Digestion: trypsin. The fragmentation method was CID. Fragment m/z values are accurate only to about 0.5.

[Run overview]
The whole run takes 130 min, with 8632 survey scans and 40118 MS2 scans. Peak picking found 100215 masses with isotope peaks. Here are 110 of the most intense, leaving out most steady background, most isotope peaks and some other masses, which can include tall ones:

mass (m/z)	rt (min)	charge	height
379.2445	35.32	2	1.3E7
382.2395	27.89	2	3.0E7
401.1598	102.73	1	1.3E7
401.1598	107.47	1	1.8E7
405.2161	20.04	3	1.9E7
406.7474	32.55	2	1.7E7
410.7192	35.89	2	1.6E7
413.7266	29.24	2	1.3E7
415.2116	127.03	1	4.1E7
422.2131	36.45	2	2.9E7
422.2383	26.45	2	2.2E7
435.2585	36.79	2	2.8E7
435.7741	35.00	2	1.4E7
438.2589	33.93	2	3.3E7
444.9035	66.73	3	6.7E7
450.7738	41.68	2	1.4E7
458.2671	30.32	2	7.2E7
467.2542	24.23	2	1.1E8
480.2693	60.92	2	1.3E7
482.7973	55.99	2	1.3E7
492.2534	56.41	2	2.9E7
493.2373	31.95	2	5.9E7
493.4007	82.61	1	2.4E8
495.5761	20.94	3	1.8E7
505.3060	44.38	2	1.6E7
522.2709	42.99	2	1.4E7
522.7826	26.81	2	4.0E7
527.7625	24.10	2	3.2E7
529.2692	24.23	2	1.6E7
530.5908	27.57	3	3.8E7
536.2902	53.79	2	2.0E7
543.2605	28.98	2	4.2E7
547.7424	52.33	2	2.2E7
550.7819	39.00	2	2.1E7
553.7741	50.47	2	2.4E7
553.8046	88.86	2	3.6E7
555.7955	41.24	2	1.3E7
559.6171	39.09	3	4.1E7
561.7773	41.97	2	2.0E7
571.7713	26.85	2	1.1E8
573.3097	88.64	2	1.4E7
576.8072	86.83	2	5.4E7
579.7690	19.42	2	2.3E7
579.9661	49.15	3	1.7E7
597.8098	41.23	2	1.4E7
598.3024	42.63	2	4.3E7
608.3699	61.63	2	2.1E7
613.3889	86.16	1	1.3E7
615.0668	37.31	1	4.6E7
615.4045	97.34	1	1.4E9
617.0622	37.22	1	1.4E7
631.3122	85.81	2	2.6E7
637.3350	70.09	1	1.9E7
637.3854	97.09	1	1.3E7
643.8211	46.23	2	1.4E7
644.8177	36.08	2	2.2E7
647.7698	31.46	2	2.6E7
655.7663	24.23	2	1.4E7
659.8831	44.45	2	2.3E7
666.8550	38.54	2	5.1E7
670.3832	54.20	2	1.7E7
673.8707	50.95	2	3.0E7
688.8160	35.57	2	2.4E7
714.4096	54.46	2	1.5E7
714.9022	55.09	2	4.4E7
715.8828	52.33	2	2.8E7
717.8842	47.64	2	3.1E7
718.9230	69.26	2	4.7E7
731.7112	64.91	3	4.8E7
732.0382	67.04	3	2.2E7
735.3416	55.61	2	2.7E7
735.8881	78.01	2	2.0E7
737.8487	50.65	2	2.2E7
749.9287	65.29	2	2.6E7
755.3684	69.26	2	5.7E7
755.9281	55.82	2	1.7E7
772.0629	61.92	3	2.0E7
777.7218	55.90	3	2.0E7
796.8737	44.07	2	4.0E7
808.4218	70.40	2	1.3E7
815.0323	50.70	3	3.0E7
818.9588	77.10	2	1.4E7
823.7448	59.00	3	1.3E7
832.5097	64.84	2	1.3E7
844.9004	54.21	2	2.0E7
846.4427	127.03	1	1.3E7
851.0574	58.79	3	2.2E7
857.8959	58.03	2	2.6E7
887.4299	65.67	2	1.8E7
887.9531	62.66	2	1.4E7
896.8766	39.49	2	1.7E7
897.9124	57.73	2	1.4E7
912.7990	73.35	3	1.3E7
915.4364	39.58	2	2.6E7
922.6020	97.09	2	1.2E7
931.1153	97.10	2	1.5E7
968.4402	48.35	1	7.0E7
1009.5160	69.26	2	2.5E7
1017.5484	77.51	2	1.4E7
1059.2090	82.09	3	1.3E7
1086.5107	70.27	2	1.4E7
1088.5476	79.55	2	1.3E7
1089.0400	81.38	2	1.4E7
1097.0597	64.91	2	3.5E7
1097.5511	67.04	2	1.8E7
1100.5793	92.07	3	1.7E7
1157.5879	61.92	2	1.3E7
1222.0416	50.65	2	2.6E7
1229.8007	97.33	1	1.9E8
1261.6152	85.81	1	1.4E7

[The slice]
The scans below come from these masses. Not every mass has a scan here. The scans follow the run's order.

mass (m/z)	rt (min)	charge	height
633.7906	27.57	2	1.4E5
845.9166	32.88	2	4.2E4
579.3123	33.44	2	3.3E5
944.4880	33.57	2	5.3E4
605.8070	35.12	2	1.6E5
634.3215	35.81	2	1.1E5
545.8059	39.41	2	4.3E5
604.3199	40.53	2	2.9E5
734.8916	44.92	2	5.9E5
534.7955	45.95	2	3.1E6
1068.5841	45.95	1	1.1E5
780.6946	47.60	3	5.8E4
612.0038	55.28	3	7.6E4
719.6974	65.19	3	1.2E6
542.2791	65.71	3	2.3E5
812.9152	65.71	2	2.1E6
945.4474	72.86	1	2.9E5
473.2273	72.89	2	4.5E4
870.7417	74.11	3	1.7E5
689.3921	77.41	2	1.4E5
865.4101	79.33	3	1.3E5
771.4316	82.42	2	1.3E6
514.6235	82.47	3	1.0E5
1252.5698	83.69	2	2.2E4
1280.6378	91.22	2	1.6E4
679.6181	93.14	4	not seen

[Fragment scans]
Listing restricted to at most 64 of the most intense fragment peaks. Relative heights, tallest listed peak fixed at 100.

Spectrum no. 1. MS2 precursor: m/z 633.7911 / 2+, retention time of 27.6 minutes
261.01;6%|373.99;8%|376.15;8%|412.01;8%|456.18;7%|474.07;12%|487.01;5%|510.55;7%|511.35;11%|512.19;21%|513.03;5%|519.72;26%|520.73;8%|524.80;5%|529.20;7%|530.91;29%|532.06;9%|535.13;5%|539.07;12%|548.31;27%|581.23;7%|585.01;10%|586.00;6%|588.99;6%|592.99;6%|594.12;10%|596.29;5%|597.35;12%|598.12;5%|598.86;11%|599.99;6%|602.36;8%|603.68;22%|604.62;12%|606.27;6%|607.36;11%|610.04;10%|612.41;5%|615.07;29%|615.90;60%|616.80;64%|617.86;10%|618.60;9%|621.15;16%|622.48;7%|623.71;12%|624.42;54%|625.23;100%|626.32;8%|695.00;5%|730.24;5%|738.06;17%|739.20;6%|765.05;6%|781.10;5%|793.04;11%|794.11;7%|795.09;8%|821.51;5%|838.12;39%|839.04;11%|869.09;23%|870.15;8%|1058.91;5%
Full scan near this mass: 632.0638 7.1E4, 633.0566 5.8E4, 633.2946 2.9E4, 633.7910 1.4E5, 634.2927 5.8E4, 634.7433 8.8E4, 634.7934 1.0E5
What each peak is: none
Candidate: no peptide assigned

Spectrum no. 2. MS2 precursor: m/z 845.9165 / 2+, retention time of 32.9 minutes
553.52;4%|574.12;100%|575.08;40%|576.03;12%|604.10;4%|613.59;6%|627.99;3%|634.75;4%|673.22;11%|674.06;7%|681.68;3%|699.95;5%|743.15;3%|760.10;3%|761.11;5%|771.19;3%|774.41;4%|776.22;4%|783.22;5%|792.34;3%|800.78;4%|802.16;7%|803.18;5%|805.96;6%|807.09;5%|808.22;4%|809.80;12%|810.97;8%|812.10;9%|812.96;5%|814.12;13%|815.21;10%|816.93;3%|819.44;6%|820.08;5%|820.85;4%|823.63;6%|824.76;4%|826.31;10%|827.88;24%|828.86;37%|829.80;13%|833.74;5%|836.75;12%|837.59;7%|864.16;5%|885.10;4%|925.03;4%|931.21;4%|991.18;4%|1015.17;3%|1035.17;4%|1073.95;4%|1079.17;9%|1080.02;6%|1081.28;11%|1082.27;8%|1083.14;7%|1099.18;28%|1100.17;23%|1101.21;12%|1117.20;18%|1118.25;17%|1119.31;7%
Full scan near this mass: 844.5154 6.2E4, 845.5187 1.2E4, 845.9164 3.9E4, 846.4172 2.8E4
What each peak is:
m/z 574.12: y5
m/z 673.22: y6 +V
m/z 931.21: b10
m/z 1117.20: b12 +SV
m/z 826.31: b9-H2O
m/z 836.75: prec-H2O^2+
m/z 575.08: y5 13C
Candidate: GAILESEGSSSVPQSSR (0.90)

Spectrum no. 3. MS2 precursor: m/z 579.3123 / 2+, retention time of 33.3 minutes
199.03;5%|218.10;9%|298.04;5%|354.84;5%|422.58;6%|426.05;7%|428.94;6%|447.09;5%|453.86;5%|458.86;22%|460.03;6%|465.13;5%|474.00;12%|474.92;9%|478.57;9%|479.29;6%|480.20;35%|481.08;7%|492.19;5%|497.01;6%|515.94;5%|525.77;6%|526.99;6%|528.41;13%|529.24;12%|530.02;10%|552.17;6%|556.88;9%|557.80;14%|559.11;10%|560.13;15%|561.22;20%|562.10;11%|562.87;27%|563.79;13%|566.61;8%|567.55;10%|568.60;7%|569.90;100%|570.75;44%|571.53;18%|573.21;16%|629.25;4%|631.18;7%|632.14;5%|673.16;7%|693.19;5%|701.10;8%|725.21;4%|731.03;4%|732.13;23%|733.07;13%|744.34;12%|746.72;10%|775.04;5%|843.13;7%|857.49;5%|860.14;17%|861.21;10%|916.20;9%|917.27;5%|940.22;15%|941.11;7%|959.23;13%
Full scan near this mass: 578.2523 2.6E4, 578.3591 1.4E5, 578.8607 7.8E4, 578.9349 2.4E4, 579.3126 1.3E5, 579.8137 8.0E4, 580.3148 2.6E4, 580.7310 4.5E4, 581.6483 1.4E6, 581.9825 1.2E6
What each peak is:
m/z 447.09: y4
m/z 560.13: y5 +L
m/z 631.18: y6 +A
m/z 732.13: y7 +T
m/z 860.14: y8 +Q
m/z 959.23: y9 +V
m/z 480.20: y9^2+
m/z 199.03: b2 +TP
m/z 298.04: b3 +V
m/z 426.05: b4 +Q
m/z 940.22: b9
m/z 428.94: y4-H2O
m/z 843.13: y8-NH3
m/z 693.19: b7-H2O
m/z 569.90: prec-H2O^2+
m/z 733.07: y7 13C
m/z 861.21: y8 13C
m/z 941.11: b9 13C
Candidate: TPVQTALNDAK (0.99)

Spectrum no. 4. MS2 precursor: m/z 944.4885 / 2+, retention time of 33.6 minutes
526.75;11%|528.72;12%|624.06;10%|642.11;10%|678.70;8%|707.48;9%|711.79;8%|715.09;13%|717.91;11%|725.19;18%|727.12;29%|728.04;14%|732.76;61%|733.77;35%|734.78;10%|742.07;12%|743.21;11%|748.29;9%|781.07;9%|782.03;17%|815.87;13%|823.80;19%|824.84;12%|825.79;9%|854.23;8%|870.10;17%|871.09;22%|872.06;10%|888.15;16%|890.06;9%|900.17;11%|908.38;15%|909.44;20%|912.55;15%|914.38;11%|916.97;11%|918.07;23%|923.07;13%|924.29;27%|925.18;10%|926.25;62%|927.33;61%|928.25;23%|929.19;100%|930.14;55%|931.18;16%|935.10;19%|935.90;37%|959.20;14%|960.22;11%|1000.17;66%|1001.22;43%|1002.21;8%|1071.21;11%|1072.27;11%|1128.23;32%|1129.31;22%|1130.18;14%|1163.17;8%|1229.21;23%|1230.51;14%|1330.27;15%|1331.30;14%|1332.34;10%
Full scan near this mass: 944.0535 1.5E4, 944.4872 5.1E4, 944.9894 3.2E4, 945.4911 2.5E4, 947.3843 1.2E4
What each peak is:
m/z 929.19: y9
m/z 1000.17: y10 +A
m/z 1071.21: y11 +A
m/z 1128.23: y12 +G
m/z 1229.21: y13 +T
m/z 1330.27: y14 +T
m/z 823.80: y17^2+ +TSQ
m/z 888.15: b9
m/z 959.20: b10 +A
m/z 715.09: y7-H2O
m/z 642.11: b6-NH3
m/z 742.07: b7-H2O
m/z 870.10: b9-H2O
m/z 935.10: prec-H2O^2+
m/z 930.14: y9 13C
m/z 960.22: b10 13C
m/z 1001.22: y10 13C
m/z 1129.31: y12 13C
m/z 1331.30: y14 13C
Candidate: QLTSQTTGAAPVEGETVAK (0.80); alternatively other (0.20)

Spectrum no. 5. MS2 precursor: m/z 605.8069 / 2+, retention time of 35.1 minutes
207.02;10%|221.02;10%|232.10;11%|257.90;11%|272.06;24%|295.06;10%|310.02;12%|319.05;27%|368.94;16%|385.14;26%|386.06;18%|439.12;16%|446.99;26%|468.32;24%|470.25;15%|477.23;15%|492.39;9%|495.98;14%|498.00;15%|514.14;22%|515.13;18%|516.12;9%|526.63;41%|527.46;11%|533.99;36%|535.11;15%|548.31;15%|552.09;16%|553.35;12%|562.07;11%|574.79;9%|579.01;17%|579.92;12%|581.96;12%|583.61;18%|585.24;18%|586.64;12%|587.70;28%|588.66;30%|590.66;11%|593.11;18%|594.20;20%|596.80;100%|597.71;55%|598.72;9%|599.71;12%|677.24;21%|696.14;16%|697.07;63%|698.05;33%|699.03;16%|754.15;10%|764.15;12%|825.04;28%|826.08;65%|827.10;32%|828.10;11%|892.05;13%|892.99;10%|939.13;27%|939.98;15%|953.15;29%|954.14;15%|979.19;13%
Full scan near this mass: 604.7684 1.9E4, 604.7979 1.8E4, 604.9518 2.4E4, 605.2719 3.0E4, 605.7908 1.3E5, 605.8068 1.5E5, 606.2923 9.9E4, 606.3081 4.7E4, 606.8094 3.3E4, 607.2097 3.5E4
What each peak is:
m/z 232.10: y2 +GR
m/z 319.05: y3 +S
m/z 446.99: y4 +Q
m/z 533.99: y5 +S
m/z 697.07: y6 +Y
m/z 826.08: y7 +E
m/z 939.13: y8 +L
m/z 470.25: y8^2+
m/z 526.63: y9^2+ +L
m/z 272.06: b3 +SAL
m/z 385.14: b4 +L
m/z 514.14: b5 +E
m/z 677.24: b6 +Y
m/z 764.15: b7 +S
m/z 979.19: b9 +QS
m/z 596.80: prec-H2O^2+
m/z 535.11: y5 13C
m/z 698.05: y6 13C
m/z 827.10: y7 13C
m/z 939.98: y8 13C
Candidate: SALLEYSQSGR (0.99)

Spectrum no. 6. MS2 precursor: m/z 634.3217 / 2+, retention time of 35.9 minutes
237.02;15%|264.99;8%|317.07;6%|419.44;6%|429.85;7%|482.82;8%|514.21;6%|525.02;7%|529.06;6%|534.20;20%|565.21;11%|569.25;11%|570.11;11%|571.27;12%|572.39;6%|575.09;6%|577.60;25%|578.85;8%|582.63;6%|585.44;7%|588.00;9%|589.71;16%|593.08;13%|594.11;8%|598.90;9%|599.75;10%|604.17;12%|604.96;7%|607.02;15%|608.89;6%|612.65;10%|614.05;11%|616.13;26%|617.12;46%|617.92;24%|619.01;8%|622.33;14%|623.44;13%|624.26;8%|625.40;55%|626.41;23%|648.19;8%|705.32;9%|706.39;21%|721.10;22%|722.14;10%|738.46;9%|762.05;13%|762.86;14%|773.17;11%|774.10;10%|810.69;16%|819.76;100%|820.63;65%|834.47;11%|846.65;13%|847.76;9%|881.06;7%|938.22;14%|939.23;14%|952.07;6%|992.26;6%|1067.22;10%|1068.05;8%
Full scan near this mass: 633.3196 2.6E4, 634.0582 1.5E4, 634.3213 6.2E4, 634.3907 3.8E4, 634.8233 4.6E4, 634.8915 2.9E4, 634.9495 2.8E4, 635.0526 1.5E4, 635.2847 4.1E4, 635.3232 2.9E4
What each peak is:
m/z 317.07: y3 +AVK
m/z 429.85: y4 +I
m/z 593.08: y5 +Y
m/z 721.10: y7 +GA
m/z 881.06: y8 +C[+57.0215]
m/z 938.22: y9 +G
m/z 1067.22: y10 +E
m/z 534.20: y10^2+
m/z 604.17: b6
m/z 575.09: y5-H2O
m/z 525.02: y10-H2O^2+
m/z 529.06: b5-H2O
m/z 625.40: prec-H2O^2+
m/z 722.14: y7 13C
m/z 1068.05: y10 13C
Candidate: VTEGC[+57.0215]GAYIAVK (0.99)

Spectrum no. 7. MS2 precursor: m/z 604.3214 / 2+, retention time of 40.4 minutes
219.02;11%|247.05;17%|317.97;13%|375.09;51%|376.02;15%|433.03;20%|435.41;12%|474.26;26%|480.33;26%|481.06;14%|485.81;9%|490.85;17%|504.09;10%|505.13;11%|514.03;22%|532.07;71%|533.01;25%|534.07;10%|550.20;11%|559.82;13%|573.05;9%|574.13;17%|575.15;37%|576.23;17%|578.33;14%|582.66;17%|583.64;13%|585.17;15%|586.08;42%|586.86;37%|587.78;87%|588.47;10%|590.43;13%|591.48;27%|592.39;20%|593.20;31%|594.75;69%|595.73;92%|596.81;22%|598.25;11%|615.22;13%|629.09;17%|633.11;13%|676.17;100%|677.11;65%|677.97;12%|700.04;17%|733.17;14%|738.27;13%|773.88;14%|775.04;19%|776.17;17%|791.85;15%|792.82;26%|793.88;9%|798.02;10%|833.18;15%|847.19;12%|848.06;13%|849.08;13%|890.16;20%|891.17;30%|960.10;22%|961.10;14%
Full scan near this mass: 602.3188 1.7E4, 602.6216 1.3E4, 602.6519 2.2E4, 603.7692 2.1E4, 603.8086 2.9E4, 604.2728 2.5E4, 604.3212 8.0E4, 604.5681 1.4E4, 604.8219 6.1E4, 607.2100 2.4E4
What each peak is:
m/z 375.09: y3 +TVR
m/z 474.26: y4 +V
m/z 575.15: y5 +T
m/z 676.17: y6 +T
m/z 890.16: y8 +DV
m/z 317.97: b3 +GPY
m/z 433.03: b4 +D
m/z 532.07: b5 +V
m/z 633.11: b6 +T
m/z 833.18: b8 +TV
m/z 514.03: b5-H2O
m/z 376.02: y3 13C
m/z 533.01: b5 13C
m/z 576.23: y5 13C
Candidate: GPYDVTTVTVR (0.99)

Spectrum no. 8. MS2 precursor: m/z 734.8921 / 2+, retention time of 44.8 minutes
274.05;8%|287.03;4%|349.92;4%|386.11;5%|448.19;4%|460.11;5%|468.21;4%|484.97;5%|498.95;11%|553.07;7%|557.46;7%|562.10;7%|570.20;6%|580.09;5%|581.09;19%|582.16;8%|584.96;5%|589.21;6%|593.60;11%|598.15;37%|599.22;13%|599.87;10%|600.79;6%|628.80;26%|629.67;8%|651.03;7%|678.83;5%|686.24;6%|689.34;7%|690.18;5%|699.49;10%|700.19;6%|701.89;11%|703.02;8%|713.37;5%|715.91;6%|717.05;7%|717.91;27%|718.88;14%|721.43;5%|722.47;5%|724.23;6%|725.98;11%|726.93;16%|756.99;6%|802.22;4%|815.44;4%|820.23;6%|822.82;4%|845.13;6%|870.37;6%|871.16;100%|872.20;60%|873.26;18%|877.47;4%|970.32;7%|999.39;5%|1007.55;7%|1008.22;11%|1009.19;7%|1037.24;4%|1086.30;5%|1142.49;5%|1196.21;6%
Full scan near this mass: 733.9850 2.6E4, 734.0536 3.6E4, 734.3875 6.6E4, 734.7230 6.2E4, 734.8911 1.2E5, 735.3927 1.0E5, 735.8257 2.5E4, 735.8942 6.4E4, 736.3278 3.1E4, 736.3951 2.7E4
What each peak is:
m/z 274.05: y2 +VR
m/z 460.11: y4 +AD
m/z 871.16: y8
m/z 970.32: y9 +V
m/z 1142.49: y11 +GD
m/z 628.80: y12^2+ +N
m/z 498.95: b5
m/z 598.15: b6 +V
m/z 580.09: b6-H2O
m/z 581.09: b6-NH3
m/z 570.20: a6
m/z 725.98: prec-H2O^2+
m/z 582.16: b6-NH3 13C
m/z 599.22: b6 13C
m/z 872.20: y8 13C
Candidate: IVNGDVPSNLADVR (0.99)

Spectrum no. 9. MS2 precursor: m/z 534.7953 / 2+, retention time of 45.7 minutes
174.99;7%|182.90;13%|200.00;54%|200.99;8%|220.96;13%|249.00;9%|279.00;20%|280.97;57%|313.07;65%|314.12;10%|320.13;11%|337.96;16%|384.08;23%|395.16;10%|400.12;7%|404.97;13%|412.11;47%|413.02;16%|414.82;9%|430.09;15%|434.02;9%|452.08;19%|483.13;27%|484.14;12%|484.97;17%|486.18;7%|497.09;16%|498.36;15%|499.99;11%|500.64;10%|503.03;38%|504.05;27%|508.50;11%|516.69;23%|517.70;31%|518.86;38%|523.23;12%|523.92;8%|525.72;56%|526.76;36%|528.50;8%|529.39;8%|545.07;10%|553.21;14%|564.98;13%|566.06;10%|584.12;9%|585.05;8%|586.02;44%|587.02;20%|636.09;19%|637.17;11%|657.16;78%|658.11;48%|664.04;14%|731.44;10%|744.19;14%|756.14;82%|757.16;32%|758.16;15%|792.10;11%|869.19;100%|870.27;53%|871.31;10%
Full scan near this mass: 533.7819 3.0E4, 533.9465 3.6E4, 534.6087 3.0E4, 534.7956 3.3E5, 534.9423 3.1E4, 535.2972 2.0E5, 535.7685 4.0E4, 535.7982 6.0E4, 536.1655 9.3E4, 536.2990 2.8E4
What each peak is:
m/z 174.99: y1 +R
m/z 337.96: y2 +Y
m/z 484.97: y3 +F
m/z 586.02: y4 +T
m/z 657.16: y5 +A
m/z 756.14: y6 +V
m/z 869.19: y7 +L
m/z 200.00: b2 +AQ
m/z 313.07: b3 +L
m/z 412.11: b4 +V
m/z 483.13: b5 +A
m/z 584.12: b6 +T
m/z 731.44: b7 +F
m/z 182.90: b2-NH3
m/z 395.16: b4-NH3
m/z 525.72: prec-H2O^2+
m/z 413.02: b4 13C
m/z 587.02: y4 13C
m/z 757.16: y6 13C
m/z 870.27: y7 13C
Candidate: AQLVATFYR (0.99)

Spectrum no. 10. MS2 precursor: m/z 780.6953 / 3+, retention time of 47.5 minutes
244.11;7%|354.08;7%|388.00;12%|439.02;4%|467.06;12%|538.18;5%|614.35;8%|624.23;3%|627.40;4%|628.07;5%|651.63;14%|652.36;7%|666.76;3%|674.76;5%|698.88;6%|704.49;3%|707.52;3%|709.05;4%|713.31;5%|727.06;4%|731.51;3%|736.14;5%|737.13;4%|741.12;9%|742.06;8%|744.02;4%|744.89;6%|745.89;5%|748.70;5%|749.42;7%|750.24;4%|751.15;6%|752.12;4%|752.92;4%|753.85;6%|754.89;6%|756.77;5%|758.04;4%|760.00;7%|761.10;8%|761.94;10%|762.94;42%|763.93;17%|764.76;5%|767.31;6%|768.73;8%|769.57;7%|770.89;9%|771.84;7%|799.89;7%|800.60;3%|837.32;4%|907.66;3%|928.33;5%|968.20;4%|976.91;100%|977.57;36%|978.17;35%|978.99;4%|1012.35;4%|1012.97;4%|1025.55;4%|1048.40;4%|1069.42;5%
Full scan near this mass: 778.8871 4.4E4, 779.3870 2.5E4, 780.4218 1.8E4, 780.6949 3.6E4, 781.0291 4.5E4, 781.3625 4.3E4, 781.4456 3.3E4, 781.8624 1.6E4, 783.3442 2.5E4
What each peak is:
m/z 674.76: y11^2+
m/z 799.89: y13^2+ +SY
m/z 928.33: y16^2+ +GSL
m/z 651.63: y17^3+ +P
m/z 1012.35: y18^2+ +A
m/z 1069.42: y19^2+ +N
m/z 467.06: b5-H2O
m/z 388.00: y3 or b4
m/z 976.91: y17^2+ or b18^2+
Candidate: SDNAPGSLSYC[+57.0215]INVSHSYVNR (0.90)

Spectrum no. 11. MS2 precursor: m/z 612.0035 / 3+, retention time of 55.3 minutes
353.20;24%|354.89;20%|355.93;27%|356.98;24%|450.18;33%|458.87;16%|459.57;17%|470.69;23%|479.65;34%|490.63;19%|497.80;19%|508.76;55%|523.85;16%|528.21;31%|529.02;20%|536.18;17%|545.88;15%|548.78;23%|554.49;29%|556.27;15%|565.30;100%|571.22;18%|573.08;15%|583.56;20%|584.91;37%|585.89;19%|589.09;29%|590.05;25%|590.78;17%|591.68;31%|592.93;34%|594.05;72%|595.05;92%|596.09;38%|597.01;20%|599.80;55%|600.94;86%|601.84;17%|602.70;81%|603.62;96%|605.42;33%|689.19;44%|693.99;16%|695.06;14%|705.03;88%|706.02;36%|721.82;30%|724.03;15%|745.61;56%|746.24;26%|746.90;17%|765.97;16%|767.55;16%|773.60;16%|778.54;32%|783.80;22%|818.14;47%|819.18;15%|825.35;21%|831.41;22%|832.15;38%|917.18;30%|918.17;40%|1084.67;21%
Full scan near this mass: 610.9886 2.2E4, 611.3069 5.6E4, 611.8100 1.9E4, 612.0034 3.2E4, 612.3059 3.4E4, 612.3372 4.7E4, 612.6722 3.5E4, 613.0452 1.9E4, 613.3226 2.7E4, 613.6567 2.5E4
What each peak is: none
Candidate: no confident match

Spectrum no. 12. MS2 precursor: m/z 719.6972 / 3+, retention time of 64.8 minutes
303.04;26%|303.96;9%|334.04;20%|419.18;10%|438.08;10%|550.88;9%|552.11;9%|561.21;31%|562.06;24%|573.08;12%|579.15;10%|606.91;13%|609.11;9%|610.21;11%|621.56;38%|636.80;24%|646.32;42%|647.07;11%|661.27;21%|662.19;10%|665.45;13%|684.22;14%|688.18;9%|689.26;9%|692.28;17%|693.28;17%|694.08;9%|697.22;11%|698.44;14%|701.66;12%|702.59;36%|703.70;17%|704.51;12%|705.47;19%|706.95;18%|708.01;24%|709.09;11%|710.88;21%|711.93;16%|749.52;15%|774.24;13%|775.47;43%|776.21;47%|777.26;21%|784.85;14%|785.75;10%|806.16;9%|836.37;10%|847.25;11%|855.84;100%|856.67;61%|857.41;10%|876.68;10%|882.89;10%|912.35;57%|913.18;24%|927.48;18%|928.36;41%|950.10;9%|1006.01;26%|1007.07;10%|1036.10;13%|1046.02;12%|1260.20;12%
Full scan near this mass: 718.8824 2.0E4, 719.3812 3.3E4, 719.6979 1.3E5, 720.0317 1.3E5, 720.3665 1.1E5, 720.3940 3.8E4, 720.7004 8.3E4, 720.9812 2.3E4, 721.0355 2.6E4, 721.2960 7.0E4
What each peak is:
m/z 303.04: y2 +QR
m/z 661.27: y6
m/z 774.24: y7 +I
m/z 561.21: y10^2+ +PHL
m/z 776.21: y15^2+
m/z 855.84: y16^2+ +C[+57.0215]
m/z 912.35: y17^2+ +L
m/z 665.45: y19^3+ +GL
m/z 334.04: b3 +YGL
m/z 692.28: b13^2+
m/z 928.36: b18^2+
m/z 646.32: y12^2+ or y18^3+
m/z 662.19: y6 13C
Candidate: YGLLC[+57.0215]GSDGLPHLIVSGDQR (0.99)

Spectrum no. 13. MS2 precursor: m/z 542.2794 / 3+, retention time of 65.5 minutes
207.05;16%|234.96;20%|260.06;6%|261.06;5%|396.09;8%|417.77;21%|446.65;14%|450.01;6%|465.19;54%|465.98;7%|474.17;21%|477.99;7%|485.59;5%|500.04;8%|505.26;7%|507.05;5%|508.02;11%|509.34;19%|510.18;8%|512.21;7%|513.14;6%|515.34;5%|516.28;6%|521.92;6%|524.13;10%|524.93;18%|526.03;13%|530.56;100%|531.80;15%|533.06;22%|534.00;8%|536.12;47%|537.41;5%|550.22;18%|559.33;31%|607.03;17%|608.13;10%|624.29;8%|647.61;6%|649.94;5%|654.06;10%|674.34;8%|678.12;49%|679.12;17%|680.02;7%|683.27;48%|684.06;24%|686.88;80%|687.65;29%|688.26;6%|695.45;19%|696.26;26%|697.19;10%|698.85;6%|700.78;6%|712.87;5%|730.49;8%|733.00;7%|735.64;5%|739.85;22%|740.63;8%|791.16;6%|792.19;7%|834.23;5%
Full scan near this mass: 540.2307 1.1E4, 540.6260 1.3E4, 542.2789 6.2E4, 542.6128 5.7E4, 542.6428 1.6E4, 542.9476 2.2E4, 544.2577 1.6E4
What each peak is:
m/z 260.06: y2 +LK
m/z 477.99: y4 +FA
m/z 607.03: y5 +E
m/z 678.12: y6 +A
m/z 791.16: y7 +L
m/z 396.09: y7^2+
m/z 446.65: y8^2+ +T
m/z 559.33: y10^2+ +PQ
m/z 696.26: y13^2+ +GTD
m/z 234.96: b2 +AY
m/z 508.02: b5 +GTD
m/z 733.00: b7 +PQ
m/z 834.23: b8 +T
m/z 417.77: b8^2+
m/z 474.17: b9^2+ +L
m/z 647.61: b12^2+ +AEF
m/z 683.27: b13^2+ +A
m/z 739.85: b14^2+ +L
m/z 550.22: y10-H2O^2+
m/z 686.88: y13-H2O^2+
m/z 465.19: b9-H2O^2+
m/z 207.05: a2
m/z 536.12: prec-H2O^3+
m/z 679.12: y6 13C
Candidate: AYGTDPQTLAEFALK (0.99)

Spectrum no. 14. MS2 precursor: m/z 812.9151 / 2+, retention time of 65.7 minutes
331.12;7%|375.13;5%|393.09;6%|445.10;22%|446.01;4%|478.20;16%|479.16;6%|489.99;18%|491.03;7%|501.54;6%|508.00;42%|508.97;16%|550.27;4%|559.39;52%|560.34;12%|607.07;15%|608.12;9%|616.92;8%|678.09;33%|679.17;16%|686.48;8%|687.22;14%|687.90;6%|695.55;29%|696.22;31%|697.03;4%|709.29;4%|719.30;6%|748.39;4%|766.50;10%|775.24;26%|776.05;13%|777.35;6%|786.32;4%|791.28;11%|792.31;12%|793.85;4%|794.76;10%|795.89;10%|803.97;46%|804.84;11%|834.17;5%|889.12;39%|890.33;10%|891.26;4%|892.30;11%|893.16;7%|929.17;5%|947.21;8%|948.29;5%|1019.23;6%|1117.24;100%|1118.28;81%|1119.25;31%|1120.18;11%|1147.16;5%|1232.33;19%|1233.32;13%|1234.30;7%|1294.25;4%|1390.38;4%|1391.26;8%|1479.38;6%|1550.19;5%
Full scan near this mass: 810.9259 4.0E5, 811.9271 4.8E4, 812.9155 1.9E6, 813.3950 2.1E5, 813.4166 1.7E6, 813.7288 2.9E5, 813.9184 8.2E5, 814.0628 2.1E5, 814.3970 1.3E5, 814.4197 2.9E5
Same neutral mass as scan 13, in a different charge state and at about the same time. Recurring here: scan 13's b5, b8, y4, y5, y6, y7, y10^2+ and y13^2+.
What each peak is:
m/z 331.12: y3 +ALK
m/z 478.20: y4 +F
m/z 607.07: y5 +E
m/z 678.09: y6 +A
m/z 791.28: y7 +L
m/z 892.30: y8 +T
m/z 1117.24: y10 +PQ
m/z 559.39: y10^2+
m/z 1232.33: y11 +D
m/z 616.92: y11^2+
m/z 1390.38: y13 +GT
m/z 696.22: y13^2+
m/z 777.35: y14^2+ +Y
m/z 393.09: b4
m/z 508.00: b5 +D
m/z 834.17: b8 +PQT
m/z 947.21: b9 +L
m/z 1147.16: b11 +AE
m/z 1294.25: b12 +F
m/z 501.54: y9-H2O^2+
m/z 489.99: b5-H2O
m/z 929.17: b9-H2O
m/z 803.97: prec-H2O^2+
m/z 479.16: y4 13C
m/z 491.03: b5-H2O 13C
m/z 508.97: b5 13C
m/z 679.17: y6 13C
m/z 893.16: y8 13C
m/z 948.29: b9 13C
m/z 1118.28: y10 13C
m/z 1233.32: y11 13C
Candidate: AYGTDPQTLAEFALK (0.99)

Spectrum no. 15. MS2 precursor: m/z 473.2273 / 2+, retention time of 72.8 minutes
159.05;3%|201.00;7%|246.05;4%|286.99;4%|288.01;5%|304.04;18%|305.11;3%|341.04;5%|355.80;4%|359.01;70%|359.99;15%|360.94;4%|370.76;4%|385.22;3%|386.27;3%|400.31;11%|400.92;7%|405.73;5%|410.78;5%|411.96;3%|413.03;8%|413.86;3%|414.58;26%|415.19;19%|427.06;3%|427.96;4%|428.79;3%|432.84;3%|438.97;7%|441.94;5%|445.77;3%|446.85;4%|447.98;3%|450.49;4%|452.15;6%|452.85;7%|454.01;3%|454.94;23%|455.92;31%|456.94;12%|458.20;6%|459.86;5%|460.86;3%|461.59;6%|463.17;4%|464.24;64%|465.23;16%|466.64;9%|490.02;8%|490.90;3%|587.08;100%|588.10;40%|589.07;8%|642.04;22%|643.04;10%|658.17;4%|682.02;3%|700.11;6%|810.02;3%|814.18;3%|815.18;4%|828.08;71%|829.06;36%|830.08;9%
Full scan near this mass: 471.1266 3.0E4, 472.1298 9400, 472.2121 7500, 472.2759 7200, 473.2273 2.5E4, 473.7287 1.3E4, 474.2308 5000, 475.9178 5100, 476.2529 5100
What each peak is:
m/z 304.04: y2 +WV
m/z 490.02: y3 +W
m/z 587.08: y4 +P
m/z 658.17: y5 +A
m/z 288.01: b3 +TGE
m/z 359.01: b4 +A
m/z 455.92: b5 +P
m/z 642.04: b6 +W
m/z 828.08: b7 +W
m/z 341.04: b4-H2O
m/z 464.24: prec-H2O^2+
m/z 359.99: b4 13C
m/z 456.94: b5 13C
m/z 490.90: y3 13C
m/z 588.10: y4 13C
m/z 643.04: b6 13C
m/z 829.06: b7 13C
Candidate: TGEAPWWV (0.85); alternatively other (0.15)

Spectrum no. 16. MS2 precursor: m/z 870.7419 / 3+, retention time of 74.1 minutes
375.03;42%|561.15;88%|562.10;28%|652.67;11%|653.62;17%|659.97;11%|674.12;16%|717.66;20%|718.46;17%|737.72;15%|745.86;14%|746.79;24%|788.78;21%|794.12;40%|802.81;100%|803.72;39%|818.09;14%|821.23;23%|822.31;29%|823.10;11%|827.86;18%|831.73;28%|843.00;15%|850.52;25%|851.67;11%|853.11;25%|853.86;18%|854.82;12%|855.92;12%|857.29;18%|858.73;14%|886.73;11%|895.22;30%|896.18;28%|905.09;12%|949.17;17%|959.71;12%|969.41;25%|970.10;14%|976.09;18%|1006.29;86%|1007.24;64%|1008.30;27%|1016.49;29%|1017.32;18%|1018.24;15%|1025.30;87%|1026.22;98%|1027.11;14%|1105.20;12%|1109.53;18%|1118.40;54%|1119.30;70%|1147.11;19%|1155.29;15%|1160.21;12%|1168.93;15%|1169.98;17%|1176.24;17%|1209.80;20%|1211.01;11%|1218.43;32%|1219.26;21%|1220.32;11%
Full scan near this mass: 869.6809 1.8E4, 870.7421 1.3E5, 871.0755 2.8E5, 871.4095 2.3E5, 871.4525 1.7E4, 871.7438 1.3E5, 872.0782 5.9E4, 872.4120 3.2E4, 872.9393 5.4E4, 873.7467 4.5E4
What each peak is:
m/z 375.03: y3 +TVR
m/z 561.15: y4 +W
m/z 674.12: y5 +L
m/z 821.23: y6 +F
m/z 1006.29: y8 +GQ
m/z 1119.30: y9 +I
m/z 652.67: y11^2+ +QG
m/z 976.09: y17^2+
m/z 1155.29: y20^2+ +PDM[+15.9949]
m/z 659.97: b5
m/z 653.62: b11^2+
m/z 717.66: b12^2+ +Q
m/z 802.81: b14^2+ +GI
m/z 895.22: b16^2+ +GQ
m/z 1025.30: b18^2+ +FL
m/z 1118.40: b19^2+ +W
m/z 1168.93: b20^2+ +T
m/z 1218.43: b21^2+ +V
m/z 822.31: b15-H2O^2+
m/z 959.71: b17-H2O^2+
m/z 562.10: y4 13C
m/z 1007.24: y8 13C
Candidate: YHPDM[+15.9949]PAFESDQGIGQFLWTVR (0.99)

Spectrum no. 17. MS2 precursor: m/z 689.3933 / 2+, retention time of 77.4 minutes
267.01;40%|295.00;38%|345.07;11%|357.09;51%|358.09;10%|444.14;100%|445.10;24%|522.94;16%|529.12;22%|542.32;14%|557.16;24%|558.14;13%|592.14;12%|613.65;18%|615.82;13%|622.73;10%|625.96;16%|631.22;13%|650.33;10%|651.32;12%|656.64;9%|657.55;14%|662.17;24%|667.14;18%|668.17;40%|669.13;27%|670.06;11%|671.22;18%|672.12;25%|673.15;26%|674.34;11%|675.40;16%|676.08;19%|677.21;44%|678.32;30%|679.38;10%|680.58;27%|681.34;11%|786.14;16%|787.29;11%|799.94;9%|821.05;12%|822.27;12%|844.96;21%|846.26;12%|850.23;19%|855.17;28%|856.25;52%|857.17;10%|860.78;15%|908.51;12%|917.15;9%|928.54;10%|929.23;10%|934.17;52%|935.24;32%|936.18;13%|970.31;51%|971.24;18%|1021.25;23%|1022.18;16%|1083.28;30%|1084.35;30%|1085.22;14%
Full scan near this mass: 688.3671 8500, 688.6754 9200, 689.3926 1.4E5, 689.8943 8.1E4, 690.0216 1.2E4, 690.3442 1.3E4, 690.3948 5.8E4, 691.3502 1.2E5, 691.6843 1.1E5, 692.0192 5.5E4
What each peak is:
m/z 357.09: y3 +PLK
m/z 444.14: y4 +S
m/z 557.16: y5 +L
m/z 855.17: y8 +GLQ
m/z 970.31: y9 +D
m/z 1083.28: y10 +I
m/z 542.32: y10^2+
m/z 615.82: y11^2+ +F
m/z 295.00: b2 +FF
m/z 522.94: b4 +ID
m/z 821.05: b7 +GLQ
m/z 934.17: b8 +L
m/z 1021.25: b9 +S
m/z 267.01: a2
m/z 358.09: y3 13C
m/z 445.10: y4 13C
m/z 935.24: b8 13C
m/z 971.24: y9 13C
m/z 1022.18: b9 13C
Candidate: FFIDGLQLSPLK (0.99)

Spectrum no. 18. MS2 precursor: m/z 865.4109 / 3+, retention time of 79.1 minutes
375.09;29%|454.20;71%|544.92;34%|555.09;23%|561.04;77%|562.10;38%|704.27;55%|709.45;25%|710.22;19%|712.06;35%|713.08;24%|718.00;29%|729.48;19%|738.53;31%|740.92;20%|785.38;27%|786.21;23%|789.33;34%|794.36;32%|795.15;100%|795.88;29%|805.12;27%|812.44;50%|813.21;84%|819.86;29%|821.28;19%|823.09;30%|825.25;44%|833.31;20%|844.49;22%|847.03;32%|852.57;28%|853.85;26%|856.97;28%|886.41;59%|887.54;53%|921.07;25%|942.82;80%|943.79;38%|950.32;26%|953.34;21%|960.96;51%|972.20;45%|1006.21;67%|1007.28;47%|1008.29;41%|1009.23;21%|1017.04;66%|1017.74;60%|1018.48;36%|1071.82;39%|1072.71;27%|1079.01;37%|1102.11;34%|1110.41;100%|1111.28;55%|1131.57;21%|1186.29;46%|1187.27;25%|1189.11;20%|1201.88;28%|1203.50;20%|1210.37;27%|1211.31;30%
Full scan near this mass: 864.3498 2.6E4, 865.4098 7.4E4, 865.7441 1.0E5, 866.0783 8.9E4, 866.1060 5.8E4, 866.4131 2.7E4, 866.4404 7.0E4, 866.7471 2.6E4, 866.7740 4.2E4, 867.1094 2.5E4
Against scan 16, the neutral mass is about 15.99 Da lighter. Shared peaks include scan 16's y3, y4, y6 and y8. Shifted by that mass, divided by the ion's charge: that scan's b12^2+ to 709.45, b14^2+ to 795.15, b18^2+ to 1017.74, b19^2+ to 1110.41, b21^2+ to 1210.37.
What each peak is:
m/z 375.09: y3 +TVR
m/z 561.04: y4 +W
m/z 821.28: y6 +FL
m/z 1006.21: y8 +GQ
m/z 740.92: b6
m/z 709.45: b12^2+
m/z 738.53: b13^2+ +G
m/z 795.15: b14^2+ +I
m/z 823.09: b15^2+ +G
m/z 960.96: b17^2+ +QF
m/z 1017.74: b18^2+ +L
m/z 1110.41: b19^2+ +W
m/z 1210.37: b21^2+ +TV
m/z 562.10: y4 13C
m/z 1007.28: y8 13C
Candidate: YHPDMPAFESDQGIGQFLWTVR (0.99)

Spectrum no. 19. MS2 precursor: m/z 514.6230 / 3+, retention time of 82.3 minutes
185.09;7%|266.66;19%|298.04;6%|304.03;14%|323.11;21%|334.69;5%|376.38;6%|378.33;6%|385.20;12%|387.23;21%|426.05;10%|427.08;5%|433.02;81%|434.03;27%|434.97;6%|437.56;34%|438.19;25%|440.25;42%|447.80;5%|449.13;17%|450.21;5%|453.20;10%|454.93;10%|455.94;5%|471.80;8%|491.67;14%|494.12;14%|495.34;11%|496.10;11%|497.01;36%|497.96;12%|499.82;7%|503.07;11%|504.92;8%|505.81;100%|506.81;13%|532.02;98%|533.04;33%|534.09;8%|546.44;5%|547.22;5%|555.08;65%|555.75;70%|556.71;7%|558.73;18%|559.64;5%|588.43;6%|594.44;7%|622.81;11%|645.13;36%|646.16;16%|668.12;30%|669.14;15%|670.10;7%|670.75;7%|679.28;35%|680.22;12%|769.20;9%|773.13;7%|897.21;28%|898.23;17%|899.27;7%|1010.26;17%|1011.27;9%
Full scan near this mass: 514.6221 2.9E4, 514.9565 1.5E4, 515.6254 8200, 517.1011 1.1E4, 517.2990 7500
What each peak is:
m/z 304.03: y2 +ER
m/z 433.02: y3 +E
m/z 532.02: y4 +V
m/z 266.66: y4^2+
m/z 645.13: y5 +L
m/z 323.11: y5^2+
m/z 773.13: y6 +Q
m/z 387.23: y6^2+
m/z 437.56: y7^2+ +T
m/z 494.12: y8^2+ +I
m/z 558.73: y9^2+ +E
m/z 622.81: y10^2+ +Q
m/z 679.28: y11^2+ +L
m/z 185.09: b2 +AI
m/z 298.04: b3 +L
m/z 426.05: b4 +Q
m/z 668.12: b6 +EI
m/z 334.69: b6^2+
m/z 769.20: b7 +T
m/z 385.20: b7^2+
m/z 897.21: b8 +Q
m/z 449.13: b8^2+
m/z 1010.26: b9 +L
m/z 505.81: b9^2+
m/z 555.75: b10^2+ +V
m/z 440.25: b8-H2O^2+
m/z 434.03: y3 13C
m/z 533.04: y4 13C
m/z 646.16: y5 13C
m/z 669.14: b6 13C
m/z 898.23: b8 13C
m/z 1011.27: b9 13C
Candidate: AILQEITQLVEER (0.99)

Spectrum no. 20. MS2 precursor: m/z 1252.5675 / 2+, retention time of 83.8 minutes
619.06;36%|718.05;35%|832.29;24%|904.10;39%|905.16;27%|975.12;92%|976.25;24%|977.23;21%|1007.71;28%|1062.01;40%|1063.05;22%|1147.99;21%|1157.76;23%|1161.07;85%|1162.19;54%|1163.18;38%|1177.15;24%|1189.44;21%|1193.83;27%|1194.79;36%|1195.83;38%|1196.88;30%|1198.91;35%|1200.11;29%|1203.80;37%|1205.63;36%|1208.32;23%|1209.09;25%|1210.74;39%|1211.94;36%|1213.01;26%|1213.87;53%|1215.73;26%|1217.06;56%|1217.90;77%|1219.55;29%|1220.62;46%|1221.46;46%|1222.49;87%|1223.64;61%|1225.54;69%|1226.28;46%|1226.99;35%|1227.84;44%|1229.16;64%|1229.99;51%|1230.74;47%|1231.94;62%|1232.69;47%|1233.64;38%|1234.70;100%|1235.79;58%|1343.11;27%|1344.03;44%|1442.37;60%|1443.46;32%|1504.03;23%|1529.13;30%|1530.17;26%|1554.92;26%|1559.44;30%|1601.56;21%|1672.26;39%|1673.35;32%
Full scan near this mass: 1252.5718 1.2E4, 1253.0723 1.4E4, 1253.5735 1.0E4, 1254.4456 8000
What each peak is:
m/z 619.06: y5
m/z 718.05: y6 +V
m/z 904.10: y8 +GE
m/z 975.12: y9 +A
m/z 1161.07: y10 +W
m/z 1442.37: y13 +PAL
m/z 1007.71: y18^2+
m/z 1209.09: y21^2+ +LC[+57.0215]E
m/z 832.29: b7
m/z 1062.01: b9 +DD
m/z 1343.11: b12 +PAL
m/z 905.16: y8 13C
m/z 976.25: y9 13C
m/z 1063.05: b9 13C
m/z 1162.19: y10 13C
m/z 1443.46: y13 13C
Candidate: SLC[+57.0215]EWGVDDPALWAGEVGNSWR (0.65); alternatively other (0.35)

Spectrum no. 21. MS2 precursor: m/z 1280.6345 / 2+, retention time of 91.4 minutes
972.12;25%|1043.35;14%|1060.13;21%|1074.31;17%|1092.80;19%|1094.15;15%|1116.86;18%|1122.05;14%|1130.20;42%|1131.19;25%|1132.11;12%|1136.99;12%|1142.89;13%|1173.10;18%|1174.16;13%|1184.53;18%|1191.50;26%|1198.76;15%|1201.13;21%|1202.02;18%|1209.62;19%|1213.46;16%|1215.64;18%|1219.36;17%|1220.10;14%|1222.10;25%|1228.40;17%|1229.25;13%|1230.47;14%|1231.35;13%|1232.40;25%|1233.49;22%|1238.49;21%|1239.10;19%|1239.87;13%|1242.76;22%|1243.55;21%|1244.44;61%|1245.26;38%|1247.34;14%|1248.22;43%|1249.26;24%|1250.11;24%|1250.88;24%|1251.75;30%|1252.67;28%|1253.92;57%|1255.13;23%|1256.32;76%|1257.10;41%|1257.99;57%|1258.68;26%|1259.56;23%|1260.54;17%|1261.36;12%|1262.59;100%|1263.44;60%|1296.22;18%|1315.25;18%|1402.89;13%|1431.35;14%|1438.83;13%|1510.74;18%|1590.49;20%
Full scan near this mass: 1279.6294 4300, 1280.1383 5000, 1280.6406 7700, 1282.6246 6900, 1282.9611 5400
What each peak is:
m/z 1244.44: y12 or b14
Candidate: SSAGGGGGWFHAATALRVTGEDGRGGK via the M+1 peak (0.45); alternatively YYSSNWRTWAAVNIQMAWRR via the M+1 peak (0.10); alternatively other (0.45)
More than one peptide fits the precursor and some of the fragments.

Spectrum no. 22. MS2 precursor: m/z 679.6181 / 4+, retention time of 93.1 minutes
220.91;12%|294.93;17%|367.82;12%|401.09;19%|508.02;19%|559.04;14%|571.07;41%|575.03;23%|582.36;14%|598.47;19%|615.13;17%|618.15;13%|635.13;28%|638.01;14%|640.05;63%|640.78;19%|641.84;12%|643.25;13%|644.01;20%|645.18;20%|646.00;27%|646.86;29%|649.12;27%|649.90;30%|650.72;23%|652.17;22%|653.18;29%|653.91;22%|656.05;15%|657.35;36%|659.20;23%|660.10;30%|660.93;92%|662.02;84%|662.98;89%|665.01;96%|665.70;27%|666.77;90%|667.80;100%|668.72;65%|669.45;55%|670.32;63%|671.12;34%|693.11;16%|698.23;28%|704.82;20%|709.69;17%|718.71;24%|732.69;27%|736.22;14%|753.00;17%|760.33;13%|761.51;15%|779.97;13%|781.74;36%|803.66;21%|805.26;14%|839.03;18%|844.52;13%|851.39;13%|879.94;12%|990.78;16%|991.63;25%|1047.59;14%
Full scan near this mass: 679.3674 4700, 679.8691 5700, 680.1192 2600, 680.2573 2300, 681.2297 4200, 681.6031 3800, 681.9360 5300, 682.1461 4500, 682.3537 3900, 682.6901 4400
What each peak is:
m/z 571.07: y5
m/z 367.82: y6^2+ +Y
m/z 718.71: y12^2+
m/z 640.05: b12^2+
Candidate: DLNKPVIVASQLLESMIEYPTPTR via the M+1 peak (0.35); alternatively other (0.65)

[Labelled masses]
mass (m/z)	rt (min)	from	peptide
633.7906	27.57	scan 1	unknown
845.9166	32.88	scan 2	GAILESEGSSSVPQSSR
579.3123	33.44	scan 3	TPVQTALNDAK
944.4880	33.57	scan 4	QLTSQTTGAAPVEGETVAK (uncertain)
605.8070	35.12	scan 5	SALLEYSQSGR
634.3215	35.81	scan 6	VTEGC[+57.0215]GAYIAVK
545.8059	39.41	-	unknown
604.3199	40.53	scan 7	GPYDVTTVTVR
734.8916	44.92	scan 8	IVNGDVPSNLADVR
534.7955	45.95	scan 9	AQLVATFYR
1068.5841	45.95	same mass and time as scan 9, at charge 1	AQLVATFYR
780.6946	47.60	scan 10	SDNAPGSLSYC[+57.0215]INVSHSYVNR
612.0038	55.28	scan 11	unknown
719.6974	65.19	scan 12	YGLLC[+57.0215]GSDGLPHLIVSGDQR
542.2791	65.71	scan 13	AYGTDPQTLAEFALK
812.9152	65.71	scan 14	AYGTDPQTLAEFALK
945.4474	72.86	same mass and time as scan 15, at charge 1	TGEAPWWV
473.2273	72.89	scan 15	TGEAPWWV
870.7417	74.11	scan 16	YHPDM[+15.9949]PAFESDQGIGQFLWTVR
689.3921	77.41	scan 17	FFIDGLQLSPLK
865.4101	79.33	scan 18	YHPDMPAFESDQGIGQFLWTVR
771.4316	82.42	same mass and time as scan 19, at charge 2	AILQEITQLVEER
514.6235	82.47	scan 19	AILQEITQLVEER
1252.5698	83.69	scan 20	SLC[+57.0215]EWGVDDPALWAGEVGNSWR (uncertain)
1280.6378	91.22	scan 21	SSAGGGGGWFHAATALRVTGEDGRGGK via the M+1 peak (only a guess)
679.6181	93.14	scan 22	DLNKPVIVASQLLESMIEYPTPTR via the M+1 peak (only a guess)